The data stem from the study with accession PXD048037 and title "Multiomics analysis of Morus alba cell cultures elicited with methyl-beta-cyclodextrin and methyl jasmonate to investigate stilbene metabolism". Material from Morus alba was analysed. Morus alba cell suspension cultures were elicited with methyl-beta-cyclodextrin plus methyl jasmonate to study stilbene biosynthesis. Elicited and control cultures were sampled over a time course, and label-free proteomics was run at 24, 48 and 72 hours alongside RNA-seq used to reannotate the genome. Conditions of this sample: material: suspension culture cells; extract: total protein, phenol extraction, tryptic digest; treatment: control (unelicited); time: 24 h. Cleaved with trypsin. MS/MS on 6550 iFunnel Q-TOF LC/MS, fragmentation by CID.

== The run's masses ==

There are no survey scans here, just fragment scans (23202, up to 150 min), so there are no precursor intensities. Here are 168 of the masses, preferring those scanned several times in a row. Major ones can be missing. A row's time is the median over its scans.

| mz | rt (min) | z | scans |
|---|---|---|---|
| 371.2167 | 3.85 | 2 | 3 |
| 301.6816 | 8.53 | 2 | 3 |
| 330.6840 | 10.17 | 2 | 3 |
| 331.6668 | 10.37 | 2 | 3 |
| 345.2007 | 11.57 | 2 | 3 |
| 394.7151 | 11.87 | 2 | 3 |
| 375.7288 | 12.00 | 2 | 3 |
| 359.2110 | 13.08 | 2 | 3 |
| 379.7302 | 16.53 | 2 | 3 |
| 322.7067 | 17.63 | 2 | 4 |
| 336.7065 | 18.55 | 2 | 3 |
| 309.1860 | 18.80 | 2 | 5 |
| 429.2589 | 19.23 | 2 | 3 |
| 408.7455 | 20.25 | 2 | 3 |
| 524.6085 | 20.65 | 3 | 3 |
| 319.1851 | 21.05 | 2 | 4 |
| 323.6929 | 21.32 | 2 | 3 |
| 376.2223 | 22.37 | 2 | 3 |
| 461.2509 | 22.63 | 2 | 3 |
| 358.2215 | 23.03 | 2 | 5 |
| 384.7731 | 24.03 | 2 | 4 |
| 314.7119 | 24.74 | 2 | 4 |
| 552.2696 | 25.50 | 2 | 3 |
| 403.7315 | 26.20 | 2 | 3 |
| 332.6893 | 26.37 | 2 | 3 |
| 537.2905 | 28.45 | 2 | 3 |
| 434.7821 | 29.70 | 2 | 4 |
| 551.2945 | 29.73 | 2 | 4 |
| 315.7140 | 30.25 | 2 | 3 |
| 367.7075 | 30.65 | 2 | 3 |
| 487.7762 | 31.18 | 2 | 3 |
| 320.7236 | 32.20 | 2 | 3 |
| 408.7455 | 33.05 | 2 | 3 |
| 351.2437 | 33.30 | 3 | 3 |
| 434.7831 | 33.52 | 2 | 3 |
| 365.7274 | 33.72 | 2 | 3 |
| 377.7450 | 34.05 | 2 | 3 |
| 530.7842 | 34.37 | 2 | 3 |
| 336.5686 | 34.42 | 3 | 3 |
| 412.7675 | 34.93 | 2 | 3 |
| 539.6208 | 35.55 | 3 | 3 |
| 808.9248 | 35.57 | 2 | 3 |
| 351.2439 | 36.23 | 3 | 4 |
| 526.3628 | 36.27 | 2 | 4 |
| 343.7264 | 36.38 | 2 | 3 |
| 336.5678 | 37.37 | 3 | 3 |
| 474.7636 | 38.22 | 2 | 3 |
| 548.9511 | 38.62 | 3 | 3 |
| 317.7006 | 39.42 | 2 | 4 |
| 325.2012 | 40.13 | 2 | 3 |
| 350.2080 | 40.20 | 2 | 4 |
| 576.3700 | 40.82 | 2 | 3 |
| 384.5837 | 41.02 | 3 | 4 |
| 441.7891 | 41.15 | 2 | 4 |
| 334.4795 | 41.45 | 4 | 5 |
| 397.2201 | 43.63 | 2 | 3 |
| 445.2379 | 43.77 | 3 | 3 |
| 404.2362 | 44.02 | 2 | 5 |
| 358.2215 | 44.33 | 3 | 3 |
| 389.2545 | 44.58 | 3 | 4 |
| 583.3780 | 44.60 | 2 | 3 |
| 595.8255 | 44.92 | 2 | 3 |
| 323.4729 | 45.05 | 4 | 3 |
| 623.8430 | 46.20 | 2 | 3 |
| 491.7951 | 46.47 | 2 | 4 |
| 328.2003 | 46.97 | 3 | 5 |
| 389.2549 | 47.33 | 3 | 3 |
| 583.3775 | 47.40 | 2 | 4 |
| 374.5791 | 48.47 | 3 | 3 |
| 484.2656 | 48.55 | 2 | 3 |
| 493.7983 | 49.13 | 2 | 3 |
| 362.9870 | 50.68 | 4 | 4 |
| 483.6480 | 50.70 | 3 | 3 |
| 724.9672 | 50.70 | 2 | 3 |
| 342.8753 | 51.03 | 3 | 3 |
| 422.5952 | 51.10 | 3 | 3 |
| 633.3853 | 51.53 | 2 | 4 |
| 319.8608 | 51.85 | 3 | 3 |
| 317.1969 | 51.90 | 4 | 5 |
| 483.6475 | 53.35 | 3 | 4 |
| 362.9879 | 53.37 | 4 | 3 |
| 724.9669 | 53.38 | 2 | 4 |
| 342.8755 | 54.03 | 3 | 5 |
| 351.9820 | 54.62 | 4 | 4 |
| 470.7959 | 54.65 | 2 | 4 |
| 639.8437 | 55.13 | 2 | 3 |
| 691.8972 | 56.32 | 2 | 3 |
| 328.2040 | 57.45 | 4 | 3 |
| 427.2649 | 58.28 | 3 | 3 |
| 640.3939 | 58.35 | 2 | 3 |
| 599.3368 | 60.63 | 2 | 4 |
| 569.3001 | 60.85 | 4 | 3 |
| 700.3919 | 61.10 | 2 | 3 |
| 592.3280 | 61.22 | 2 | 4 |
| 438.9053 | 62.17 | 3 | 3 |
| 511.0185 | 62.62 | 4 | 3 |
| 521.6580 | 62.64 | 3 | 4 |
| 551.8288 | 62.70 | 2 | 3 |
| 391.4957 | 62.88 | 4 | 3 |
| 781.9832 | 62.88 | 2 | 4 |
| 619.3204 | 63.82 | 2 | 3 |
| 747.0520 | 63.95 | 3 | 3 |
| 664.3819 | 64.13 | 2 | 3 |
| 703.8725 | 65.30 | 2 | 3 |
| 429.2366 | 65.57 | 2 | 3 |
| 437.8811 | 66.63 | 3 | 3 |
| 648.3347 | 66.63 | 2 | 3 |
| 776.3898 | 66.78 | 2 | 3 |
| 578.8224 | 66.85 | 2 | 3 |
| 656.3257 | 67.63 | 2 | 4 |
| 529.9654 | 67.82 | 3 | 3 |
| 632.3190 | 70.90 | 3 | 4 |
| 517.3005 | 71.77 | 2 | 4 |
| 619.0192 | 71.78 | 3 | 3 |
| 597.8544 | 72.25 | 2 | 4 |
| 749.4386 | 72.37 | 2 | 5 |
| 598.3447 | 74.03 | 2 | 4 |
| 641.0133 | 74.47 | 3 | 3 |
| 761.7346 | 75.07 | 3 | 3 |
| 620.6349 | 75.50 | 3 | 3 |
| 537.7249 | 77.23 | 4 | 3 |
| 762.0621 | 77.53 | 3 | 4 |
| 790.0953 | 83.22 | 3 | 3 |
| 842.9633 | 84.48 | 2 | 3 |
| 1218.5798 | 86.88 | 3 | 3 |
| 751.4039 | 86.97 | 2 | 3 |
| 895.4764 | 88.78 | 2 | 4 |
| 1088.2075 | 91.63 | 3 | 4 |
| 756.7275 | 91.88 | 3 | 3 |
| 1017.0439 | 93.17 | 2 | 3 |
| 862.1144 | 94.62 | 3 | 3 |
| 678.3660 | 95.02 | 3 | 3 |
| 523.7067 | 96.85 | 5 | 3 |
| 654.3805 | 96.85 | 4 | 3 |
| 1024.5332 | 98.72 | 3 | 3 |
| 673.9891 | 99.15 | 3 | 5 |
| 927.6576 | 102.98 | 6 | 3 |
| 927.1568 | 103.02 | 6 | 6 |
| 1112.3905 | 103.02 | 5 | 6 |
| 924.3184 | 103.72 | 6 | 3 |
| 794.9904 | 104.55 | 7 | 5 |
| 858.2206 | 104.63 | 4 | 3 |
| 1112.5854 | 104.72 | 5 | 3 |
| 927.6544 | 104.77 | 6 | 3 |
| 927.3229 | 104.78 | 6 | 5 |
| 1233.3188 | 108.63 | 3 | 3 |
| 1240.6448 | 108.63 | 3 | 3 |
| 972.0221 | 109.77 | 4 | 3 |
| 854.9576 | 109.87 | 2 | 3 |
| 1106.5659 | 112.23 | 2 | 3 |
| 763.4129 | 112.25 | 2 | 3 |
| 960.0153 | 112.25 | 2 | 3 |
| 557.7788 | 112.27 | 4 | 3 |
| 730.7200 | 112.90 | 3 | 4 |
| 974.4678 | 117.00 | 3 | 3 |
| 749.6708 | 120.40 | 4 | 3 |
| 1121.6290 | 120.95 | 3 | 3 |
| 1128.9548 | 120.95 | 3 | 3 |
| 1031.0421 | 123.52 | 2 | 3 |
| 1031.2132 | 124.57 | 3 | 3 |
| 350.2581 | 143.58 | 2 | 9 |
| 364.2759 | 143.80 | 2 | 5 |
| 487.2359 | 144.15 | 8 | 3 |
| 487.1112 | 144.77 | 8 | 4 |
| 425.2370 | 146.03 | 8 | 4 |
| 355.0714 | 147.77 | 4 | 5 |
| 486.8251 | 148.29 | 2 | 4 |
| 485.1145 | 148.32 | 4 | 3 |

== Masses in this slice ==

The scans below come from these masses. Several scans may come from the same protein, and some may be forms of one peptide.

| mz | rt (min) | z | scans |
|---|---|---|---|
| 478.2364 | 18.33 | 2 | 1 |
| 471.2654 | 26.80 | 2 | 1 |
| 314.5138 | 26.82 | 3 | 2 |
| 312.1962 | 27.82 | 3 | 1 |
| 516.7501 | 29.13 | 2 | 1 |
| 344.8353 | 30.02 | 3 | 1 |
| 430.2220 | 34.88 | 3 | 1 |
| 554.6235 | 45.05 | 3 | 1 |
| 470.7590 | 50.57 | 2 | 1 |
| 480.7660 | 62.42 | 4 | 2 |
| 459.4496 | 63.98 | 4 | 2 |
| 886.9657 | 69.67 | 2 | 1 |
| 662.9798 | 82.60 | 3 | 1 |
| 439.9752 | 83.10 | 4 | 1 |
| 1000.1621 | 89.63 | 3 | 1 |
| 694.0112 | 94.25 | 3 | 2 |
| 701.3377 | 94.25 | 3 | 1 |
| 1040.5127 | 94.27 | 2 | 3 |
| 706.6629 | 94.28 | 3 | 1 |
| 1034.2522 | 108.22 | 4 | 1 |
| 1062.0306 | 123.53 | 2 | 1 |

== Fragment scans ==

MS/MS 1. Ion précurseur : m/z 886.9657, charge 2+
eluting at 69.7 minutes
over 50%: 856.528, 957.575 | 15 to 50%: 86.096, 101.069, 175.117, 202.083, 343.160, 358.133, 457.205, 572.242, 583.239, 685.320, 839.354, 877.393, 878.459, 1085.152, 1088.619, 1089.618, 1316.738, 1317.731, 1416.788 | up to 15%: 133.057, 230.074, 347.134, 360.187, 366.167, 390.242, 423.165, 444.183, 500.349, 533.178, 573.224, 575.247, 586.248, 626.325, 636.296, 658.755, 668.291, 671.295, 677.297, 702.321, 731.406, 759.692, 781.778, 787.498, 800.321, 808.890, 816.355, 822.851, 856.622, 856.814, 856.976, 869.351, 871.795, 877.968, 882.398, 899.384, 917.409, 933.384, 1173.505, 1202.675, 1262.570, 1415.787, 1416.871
Top hit: NDQVDIMTPGTTVILR
Confidence in the match: 0.99
Matched peaks:
ion	m/z
imm L/I	86.096
y1	175.117
a2	202.083
b2	230.074
internal DQV	343.160
b3	358.133
b4	457.205
y4	500.349
b5	572.242
b6-17	668.291
b6	685.320
b7	816.355
y8	856.528
parent-18(2+)	877.968
parent-17(2+)	878.459
b8-18	899.384
b8	917.409
y9	957.575
y10	1088.619
y10 isotope	1089.618
y12	1316.738
y12 isotope	1317.731
y13	1415.787

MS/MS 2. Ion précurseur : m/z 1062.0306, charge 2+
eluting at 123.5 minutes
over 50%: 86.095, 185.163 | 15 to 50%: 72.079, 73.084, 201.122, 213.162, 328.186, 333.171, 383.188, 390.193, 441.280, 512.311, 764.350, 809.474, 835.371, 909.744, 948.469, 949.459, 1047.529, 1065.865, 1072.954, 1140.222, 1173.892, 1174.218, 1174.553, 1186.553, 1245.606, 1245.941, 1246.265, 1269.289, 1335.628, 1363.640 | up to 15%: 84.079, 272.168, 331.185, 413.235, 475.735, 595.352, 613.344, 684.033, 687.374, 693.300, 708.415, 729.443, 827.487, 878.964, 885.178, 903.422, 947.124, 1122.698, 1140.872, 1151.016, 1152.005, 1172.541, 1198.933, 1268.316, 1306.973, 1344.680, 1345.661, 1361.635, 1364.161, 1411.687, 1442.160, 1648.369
Top hit: unidentified

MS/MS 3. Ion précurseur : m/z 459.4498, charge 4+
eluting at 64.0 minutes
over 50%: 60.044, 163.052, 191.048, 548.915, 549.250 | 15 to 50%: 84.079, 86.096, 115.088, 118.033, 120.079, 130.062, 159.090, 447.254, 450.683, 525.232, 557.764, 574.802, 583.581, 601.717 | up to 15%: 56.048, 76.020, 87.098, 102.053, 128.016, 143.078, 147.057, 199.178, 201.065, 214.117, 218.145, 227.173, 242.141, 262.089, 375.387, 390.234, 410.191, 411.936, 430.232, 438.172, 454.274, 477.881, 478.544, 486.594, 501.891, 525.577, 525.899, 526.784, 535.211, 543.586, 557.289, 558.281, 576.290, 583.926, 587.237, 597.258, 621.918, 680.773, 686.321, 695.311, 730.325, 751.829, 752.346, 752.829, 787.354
Top hit: no peptide assigned

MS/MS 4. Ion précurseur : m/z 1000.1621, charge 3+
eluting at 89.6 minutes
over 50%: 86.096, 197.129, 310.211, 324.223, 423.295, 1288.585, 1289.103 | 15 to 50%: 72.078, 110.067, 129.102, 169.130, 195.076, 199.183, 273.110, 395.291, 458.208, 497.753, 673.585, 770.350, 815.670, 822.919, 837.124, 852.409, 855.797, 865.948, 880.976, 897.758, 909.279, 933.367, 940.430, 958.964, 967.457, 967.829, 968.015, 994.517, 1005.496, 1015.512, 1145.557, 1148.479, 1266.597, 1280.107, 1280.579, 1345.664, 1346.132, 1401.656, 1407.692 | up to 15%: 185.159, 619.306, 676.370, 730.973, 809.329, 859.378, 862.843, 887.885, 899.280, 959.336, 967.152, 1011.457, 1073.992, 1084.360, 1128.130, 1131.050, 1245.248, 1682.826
Top hit: VPILPGNVYAINDALSAEGAADDYETGLK and a sodium ion in place of a proton (+21.982 Da), position not fixed by the fragments
Confidence in the match: 0.40
Matched peaks:
ion	m/z
imm V	72.078
imm L/I	86.096
y1-18	129.102
a2	169.130
b2	197.129
b3	310.211
b4	423.295
y8	940.430
y9	1011.457
y25(2+)	1288.585
y27(2+)	1401.656

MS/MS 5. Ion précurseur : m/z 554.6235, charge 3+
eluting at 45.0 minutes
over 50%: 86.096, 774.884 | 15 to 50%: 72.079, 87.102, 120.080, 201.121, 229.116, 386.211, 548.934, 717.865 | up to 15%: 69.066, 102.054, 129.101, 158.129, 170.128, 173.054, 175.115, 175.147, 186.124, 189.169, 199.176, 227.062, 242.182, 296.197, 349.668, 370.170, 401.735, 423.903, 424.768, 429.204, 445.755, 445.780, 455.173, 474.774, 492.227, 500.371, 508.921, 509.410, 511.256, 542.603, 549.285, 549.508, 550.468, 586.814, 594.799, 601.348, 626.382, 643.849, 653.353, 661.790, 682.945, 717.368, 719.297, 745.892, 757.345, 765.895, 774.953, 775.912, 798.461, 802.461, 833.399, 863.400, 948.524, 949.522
Top hit: IDEDQIFISSKPNR
Confidence in the match: 0.90
Matched peaks:
ion	m/z
imm L/I	86.096
imm E	102.054
imm F	120.080
a2	201.121
b2	229.116
y3	386.211
b4-18	455.173
y8(2+)	474.774
y10-17(2+)	586.814
y5	601.348
y11-18(2+)	643.849
y12(2+)	717.368
y12(2+) isotope	717.865
y13-18(2+)	765.895
y13(2+)	774.884
y8	948.524
y8 isotope	949.522

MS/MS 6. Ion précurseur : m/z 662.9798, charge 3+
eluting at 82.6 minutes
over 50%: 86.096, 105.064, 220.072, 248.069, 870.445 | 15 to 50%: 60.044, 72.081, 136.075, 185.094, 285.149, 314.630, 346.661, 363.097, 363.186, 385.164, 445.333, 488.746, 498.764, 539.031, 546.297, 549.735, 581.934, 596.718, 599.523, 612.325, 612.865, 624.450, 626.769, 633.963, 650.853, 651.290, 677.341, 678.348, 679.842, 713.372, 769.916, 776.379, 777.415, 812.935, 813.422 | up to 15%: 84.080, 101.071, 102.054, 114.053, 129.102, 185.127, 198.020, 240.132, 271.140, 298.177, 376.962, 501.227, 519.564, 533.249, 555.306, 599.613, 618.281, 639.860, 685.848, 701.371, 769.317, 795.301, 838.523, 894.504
Top hit: unidentified

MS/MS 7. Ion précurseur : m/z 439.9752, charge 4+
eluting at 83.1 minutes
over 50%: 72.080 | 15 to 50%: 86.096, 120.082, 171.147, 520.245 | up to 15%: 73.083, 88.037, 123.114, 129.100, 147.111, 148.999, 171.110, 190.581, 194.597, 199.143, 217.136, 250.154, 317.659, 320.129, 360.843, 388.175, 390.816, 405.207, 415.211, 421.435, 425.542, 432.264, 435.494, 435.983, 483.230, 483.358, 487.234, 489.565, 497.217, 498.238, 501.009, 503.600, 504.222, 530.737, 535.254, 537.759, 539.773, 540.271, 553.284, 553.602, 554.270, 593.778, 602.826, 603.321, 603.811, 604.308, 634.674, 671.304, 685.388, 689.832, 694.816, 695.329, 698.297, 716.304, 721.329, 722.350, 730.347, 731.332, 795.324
Top hit: not identified

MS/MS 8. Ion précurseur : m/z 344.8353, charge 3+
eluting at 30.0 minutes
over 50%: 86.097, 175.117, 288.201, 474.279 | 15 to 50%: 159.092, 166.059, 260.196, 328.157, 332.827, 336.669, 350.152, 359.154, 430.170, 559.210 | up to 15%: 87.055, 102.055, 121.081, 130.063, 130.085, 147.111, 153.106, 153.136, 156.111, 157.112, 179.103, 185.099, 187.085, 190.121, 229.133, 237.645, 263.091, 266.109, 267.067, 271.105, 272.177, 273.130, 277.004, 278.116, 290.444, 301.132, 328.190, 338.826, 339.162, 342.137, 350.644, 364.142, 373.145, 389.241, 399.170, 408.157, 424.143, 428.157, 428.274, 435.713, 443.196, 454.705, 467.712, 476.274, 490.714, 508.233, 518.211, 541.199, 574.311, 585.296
Top hit: YHEEWIR
Confidence in the match: 0.95
Matched peaks:
ion	m/z
imm L/I	86.097
imm E	102.055
imm W	159.092
y1	175.117
y3-17(2+)	229.133
y3(2+)	237.645
b4-18(2+)	271.105
a2	273.130
y2	288.201
parent-18(3+)	338.826
b5-18(2+)	364.142
b5(2+)	373.145
b3	430.170
y3	474.279
b4-18	541.199
b4	559.210

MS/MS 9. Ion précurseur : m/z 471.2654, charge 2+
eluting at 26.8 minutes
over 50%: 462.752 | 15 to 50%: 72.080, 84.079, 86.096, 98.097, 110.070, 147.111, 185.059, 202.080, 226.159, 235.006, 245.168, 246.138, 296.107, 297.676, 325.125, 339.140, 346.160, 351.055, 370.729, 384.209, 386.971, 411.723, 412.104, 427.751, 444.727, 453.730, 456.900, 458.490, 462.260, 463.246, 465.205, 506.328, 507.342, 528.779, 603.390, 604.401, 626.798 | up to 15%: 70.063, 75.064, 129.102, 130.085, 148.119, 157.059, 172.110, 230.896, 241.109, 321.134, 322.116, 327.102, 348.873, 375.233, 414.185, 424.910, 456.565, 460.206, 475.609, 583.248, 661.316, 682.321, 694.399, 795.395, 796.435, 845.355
Top hit: SNHPFVIK
Confidence in the match: 0.99
Matched peaks:
ion	m/z
imm P	70.063
imm V	72.080
imm K-17	84.079
imm L/I	86.096
imm H	110.070
y1-18	129.102
y1-17	130.085
y1	147.111
b2-17	185.059
b2	202.080
b3-18	321.134
b3-17	322.116
b3	339.140
y6(2+)	370.729
y7(2+)	427.751
parent-18(2+)	462.260
parent-17(2+)	462.752
y4	506.328
b5	583.248
y5	603.390
b6	682.321
b7	795.395

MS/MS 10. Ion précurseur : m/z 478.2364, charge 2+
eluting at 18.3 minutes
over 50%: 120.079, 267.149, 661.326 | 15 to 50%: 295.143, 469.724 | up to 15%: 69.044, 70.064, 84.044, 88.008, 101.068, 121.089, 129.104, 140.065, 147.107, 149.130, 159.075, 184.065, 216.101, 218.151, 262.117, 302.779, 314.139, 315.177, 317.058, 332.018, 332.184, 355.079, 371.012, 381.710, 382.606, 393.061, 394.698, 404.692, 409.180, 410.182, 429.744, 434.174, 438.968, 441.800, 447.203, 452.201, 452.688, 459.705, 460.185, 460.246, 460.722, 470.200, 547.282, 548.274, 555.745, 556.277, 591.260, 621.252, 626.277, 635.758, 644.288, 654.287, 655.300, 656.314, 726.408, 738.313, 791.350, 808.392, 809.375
Top hit: FFNSQNAK
Confidence in the match: 0.95
Matched peaks:
ion	m/z
imm Q-17	84.044
imm F	120.079
y2	218.151
internal FN	262.117
a2	267.149
b2	295.143
b3	409.180
y4	460.246
parent-17(2+)	469.724
y5	547.282
y6-17	644.288
y6	661.326
b6	738.313
b7-18	791.350
y7	808.392

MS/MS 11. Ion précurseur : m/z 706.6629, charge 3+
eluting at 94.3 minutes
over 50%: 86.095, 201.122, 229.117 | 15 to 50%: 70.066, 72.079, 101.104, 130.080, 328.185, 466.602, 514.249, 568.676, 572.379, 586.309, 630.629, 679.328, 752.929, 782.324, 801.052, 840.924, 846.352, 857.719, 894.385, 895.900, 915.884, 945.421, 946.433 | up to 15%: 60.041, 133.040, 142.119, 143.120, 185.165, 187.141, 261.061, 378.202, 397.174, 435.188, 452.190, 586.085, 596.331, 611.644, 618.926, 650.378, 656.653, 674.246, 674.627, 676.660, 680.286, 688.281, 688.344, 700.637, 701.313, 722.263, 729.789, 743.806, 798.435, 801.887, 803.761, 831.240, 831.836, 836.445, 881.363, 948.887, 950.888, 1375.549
Top hit: unknown

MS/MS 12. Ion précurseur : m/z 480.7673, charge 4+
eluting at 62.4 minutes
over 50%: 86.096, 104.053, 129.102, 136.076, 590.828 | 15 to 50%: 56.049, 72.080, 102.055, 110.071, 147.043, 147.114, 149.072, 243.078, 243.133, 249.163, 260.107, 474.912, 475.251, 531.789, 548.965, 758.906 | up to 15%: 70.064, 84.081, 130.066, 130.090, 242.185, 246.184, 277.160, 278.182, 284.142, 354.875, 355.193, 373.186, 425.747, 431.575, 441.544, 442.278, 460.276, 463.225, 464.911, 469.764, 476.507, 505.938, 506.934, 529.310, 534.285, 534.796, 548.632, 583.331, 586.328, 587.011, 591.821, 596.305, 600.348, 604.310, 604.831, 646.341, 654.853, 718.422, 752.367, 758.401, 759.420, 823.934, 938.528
Top hit: YLKPNLEPDHIAPWVK
Confidence in the match: 0.99
Matched peaks:
ion	m/z
imm P	70.064
imm V	72.080
imm K-17	84.081
imm L/I	86.096
imm E	102.055
imm H	110.071
y1-18	129.102
imm Y	136.076
y1	147.114
y2	246.184
a2	249.163
y7(2+)	425.747
internal PDHI	463.225
parent-17(4+)	476.507
y13(3+)	505.938
y4	529.310
y9(2+)	531.789
y14(3+)	548.632
y5-17	583.331
y15(3+)	586.328
y10(2+)	596.305
y5	600.348
b10(2+)	604.310
y13(2+)	758.401

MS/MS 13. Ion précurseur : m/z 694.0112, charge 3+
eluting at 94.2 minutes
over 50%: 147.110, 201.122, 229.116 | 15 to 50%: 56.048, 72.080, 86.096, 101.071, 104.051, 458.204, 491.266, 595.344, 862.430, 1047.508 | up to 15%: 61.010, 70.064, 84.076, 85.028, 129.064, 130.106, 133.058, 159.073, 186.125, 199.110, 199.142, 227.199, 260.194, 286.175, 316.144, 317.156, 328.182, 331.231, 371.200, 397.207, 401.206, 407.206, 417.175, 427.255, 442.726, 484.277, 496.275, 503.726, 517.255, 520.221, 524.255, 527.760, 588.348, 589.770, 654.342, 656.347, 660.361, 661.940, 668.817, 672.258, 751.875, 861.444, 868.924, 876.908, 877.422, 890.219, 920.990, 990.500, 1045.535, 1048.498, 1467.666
Top hit: DLVVSVMSAMGEEQIC(cam)ALK
Confidence in the match: 0.99
Matched peaks:
ion	m/z
imm V	72.080
imm L/I	86.096
imm Q	101.071
imm M	104.051
y1	147.110
internal SA	159.073
internal VV	199.142
a2	201.122
b2	229.116
y2	260.194
internal VVS	286.175
b3	328.182
y3	331.231
b4	427.255
y4	491.266
b5-18	496.275
y9(2+)	524.255
y10(2+)	589.770
b6-18	595.344
y12(2+)	668.817
y7	861.444
y16(2+)	876.908
y8	990.500
y9	1047.508
y13	1467.666

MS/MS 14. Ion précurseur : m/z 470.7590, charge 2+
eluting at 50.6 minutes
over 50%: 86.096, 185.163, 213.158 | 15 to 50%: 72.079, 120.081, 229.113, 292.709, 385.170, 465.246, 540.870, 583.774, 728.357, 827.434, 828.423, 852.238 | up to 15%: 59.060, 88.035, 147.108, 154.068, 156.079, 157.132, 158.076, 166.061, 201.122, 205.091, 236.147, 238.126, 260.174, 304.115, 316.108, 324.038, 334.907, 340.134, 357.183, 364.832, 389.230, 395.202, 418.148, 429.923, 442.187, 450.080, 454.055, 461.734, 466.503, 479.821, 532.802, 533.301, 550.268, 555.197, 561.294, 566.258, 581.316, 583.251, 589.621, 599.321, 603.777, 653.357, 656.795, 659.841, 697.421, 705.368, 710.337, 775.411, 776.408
Top hit: IVETFGFK
Confidence in the match: 0.80
Matched peaks:
ion	m/z
imm V	72.079
imm L/I	86.096
imm F	120.081
a2	185.163
b2	213.158
y5-18	581.316
y5	599.321
y6-18	710.337
y6	728.357
b7-18	776.408
y7	827.434

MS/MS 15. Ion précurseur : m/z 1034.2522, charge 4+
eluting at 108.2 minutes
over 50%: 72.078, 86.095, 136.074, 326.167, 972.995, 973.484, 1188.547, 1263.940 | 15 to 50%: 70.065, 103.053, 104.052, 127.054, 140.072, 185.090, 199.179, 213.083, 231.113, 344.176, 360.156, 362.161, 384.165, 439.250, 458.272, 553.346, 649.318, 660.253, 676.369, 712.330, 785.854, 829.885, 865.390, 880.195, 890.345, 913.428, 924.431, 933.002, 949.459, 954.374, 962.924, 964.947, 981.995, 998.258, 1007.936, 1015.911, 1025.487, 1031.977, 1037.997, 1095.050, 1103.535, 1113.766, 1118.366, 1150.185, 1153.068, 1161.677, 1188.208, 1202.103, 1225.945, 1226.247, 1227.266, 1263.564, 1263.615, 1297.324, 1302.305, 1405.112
Top hit: unknown

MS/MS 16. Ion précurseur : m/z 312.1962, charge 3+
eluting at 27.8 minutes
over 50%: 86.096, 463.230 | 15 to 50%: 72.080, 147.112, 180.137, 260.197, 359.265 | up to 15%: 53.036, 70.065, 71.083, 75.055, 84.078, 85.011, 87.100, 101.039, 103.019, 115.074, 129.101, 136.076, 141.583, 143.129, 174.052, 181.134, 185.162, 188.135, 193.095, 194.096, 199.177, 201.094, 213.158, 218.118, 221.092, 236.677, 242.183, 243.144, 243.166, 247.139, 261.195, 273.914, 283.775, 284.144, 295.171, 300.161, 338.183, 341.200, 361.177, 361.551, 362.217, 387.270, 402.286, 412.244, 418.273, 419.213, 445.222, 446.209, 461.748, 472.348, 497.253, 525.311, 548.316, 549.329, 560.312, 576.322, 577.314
Top hit: KNGYIVIK
Confidence in the match: 0.99
Matched peaks:
ion	m/z
imm V	72.080
imm L/I	86.096
imm L/I isotope	87.100
y1-18	129.101
imm Y	136.076
b3-18(2+)	141.583
y1	147.112
y3(2+)	180.137
internal GY-28	193.095
internal IV	213.158
internal GY	221.092
y4(2+)	236.677
b2	243.144
y2-17	243.166
y2	260.197
b3	300.161
y3	359.265
b4-18	445.222
b4-17	446.209
b4	463.230
y4	472.348
a5	548.316
b5	576.322

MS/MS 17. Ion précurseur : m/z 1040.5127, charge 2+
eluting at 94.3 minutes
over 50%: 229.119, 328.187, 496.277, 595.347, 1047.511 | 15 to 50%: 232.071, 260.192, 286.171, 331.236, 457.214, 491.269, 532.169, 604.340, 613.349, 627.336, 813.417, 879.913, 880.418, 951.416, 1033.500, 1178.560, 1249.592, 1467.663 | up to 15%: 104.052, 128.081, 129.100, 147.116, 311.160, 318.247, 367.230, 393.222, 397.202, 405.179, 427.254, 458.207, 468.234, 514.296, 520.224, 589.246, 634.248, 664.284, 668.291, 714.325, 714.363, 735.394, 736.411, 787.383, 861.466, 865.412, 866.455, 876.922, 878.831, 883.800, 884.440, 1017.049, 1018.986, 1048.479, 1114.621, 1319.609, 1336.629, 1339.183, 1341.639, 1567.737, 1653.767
The same neutral mass as scan 13, in a different charge state and at about the same time. Shared peaks include scan 13's b3, b4, y2, y3, y4, y9, y13 and y16(2+).
Top hit: DLVVSVMSAMGEEQIC(cam)ALK
Confidence in the match: 0.99
Matched peaks:
ion	m/z
imm M	104.052
b2	229.119
y2	260.192
b3	328.187
y3	331.236
internal SVMS	405.179
b4	427.254
y4	491.269
b5-18	496.277
b5	514.296
b6-18	595.347
y5	604.340
b6	613.349
b8-18	813.417
y7	861.466
y16(2+)	876.922
b9-18	884.440
b10	1033.500
y9	1047.511
y10	1178.560
y11	1249.592
y12-17	1319.609
y12	1336.629
y13	1467.663
y15	1653.767

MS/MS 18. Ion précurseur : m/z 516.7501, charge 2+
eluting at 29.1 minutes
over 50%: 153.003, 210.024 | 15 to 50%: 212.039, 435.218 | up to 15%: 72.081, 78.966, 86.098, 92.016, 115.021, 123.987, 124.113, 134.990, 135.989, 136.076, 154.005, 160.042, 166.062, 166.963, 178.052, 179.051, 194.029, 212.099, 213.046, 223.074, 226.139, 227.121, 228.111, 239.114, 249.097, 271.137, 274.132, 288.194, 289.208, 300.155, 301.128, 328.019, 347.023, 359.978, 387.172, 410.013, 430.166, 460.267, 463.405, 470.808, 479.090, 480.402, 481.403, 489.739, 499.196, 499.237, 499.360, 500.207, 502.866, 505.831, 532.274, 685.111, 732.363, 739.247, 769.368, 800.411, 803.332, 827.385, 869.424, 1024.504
Top hit: YHEEWIR
Confidence in the match: 0.65
Matched peaks:
ion	m/z
imm L/I	86.098
imm Y	136.076
b2	301.128
b3	430.166
y6(2+)	435.218
y5	732.363
y6	869.424

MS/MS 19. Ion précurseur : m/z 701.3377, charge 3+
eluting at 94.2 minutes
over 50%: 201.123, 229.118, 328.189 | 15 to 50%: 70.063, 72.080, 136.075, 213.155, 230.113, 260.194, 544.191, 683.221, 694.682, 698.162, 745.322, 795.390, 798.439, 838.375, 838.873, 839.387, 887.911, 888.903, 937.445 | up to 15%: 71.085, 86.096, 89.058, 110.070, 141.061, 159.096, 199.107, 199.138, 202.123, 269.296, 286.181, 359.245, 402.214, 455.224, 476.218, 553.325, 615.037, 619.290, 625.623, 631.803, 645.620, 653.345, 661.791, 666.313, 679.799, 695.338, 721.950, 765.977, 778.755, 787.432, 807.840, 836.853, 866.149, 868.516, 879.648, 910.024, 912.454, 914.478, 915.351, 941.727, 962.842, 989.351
Top hit: not identified

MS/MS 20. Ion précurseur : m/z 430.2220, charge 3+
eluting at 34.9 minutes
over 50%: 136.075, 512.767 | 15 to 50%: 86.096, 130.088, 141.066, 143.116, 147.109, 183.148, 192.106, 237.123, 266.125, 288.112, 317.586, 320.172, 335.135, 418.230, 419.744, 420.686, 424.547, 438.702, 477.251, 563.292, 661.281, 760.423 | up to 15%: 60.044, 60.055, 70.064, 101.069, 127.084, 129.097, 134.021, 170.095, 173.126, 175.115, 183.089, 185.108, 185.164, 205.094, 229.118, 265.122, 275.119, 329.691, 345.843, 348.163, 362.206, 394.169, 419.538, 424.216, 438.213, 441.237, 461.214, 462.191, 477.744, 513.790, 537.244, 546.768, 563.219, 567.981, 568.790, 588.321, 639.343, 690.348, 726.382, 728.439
Top hit: YTADLSDKFTK
Confidence in the match: 0.90
Matched peaks:
ion	m/z
imm S	60.044
imm L/I	86.096
y1-17	130.088
imm Y	136.075
a2	237.123
b2	265.122
y7(2+)	419.744
parent-18(3+)	424.216
parent-17(3+)	424.547
b8-18(2+)	438.702
y8(2+)	477.251
y9(2+)	512.767
y10(2+)	563.292

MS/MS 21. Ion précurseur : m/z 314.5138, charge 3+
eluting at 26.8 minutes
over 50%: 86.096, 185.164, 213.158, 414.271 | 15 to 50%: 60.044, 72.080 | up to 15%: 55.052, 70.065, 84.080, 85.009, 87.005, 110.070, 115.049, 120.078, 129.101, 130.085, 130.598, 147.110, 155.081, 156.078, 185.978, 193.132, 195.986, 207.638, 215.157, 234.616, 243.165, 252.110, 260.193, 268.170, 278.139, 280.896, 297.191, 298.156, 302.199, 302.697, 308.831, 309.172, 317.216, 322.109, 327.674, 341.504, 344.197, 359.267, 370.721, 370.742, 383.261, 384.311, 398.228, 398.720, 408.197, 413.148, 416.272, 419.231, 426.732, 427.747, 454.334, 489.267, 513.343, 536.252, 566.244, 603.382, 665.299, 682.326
The same neutral mass as scan 9, in a different charge state and at about the same time. Shared peaks include scan 9's b6, y1, y5, y6(2+) and y7(2+).
Top hit: SNHPFVIK
Confidence in the match: 0.99
Matched peaks:
ion	m/z
a1	60.044
imm P	70.065
imm V	72.080
imm K-17	84.080
imm L/I	86.096
imm H	110.070
imm F	120.078
y1-18	129.101
y1-17	130.085
y1	147.110
y2-17	243.165
y2	260.193
y5(2+)	302.199
parent-17(3+)	308.831
b3-17	322.109
internal PFV	344.197
y3	359.267
y6(2+)	370.721
y7-17(2+)	419.231
y7(2+)	427.747
b5-17	566.244
y5	603.382
b6-17	665.299
b6	682.326

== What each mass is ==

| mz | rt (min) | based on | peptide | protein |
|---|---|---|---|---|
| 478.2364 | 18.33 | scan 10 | FFNSQNAK | Protein disulfide-isomerase (W9R743) |
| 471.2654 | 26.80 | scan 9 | SNHPFVIK | Protein disulfide-isomerase (W9R743) |
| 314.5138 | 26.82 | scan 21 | SNHPFVIK | Protein disulfide-isomerase (W9R743) |
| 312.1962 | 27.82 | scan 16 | KNGYIVIK | Eukaryotic translation initiation factor 5A (W9S3D3) |
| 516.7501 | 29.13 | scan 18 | YHEEWIR (uncertain) | MORF/ORRM1/DAG-like MORF domain-containing protein (W9S797), if the peptide is right |
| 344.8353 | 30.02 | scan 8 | YHEEWIR | MORF/ORRM1/DAG-like MORF domain-containing protein (W9S797) |
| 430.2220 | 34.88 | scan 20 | YTADLSDKFTK | Probable 6-phosphogluconolactonase (W9QUG6) |
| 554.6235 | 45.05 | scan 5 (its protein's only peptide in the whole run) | IDEDQIFISSKPNR | Maternal effect embryo arrest 59 (W9QYM1) (rests on one peptide) |
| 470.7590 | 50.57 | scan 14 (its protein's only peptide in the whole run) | IVETFGFK (uncertain) | UMP-CMP kinase (W9RMK2), if the peptide is right (rests on one peptide) |
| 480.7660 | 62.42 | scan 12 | YLKPNLEPDHIAPWVK | Protein disulfide-isomerase (W9R743) |
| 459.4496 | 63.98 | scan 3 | unknown | - |
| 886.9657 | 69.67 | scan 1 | NDQVDIMTPGTTVILR | Single-stranded DNA binding protein Ssb-like OB fold domain-containing protein (W9RPM9) |
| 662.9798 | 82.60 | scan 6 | unknown | - |
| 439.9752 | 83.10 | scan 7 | unknown | - |
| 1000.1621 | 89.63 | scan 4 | VPILPGNVYAINDALSAEGAADDYETGLK, carrying a sodium ion in place of a proton (+21.982 Da) at an undetermined site (only a guess) | Probable 6-phosphogluconolactonase (W9QUG6), if the peptide is right |
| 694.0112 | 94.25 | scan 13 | DLVVSVMSAMGEEQIC(cam)ALK | Eukaryotic translation initiation factor 5A (W9S3D3) |
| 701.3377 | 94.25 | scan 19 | unknown | - |
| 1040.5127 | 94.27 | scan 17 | DLVVSVMSAMGEEQIC(cam)ALK | Eukaryotic translation initiation factor 5A (W9S3D3) |
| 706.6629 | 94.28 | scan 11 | unknown | - |
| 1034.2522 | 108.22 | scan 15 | unknown | - |
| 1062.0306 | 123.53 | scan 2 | unknown | - |

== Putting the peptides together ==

- Scans 9, 10, 12 and 21: 3 peptides of Protein disulfide-isomerase (L484_013361, W9R743, Morus notabilis). These scans cover residues 253-268 and 336-351 of its 502 residues.
- Scans 13, 16 and 17: 2 peptides of Eukaryotic translation initiation factor 5A (L484_013212, W9S3D3, Morus notabilis). These scans cover residues 29-36 and 136-154 of its 160 residues.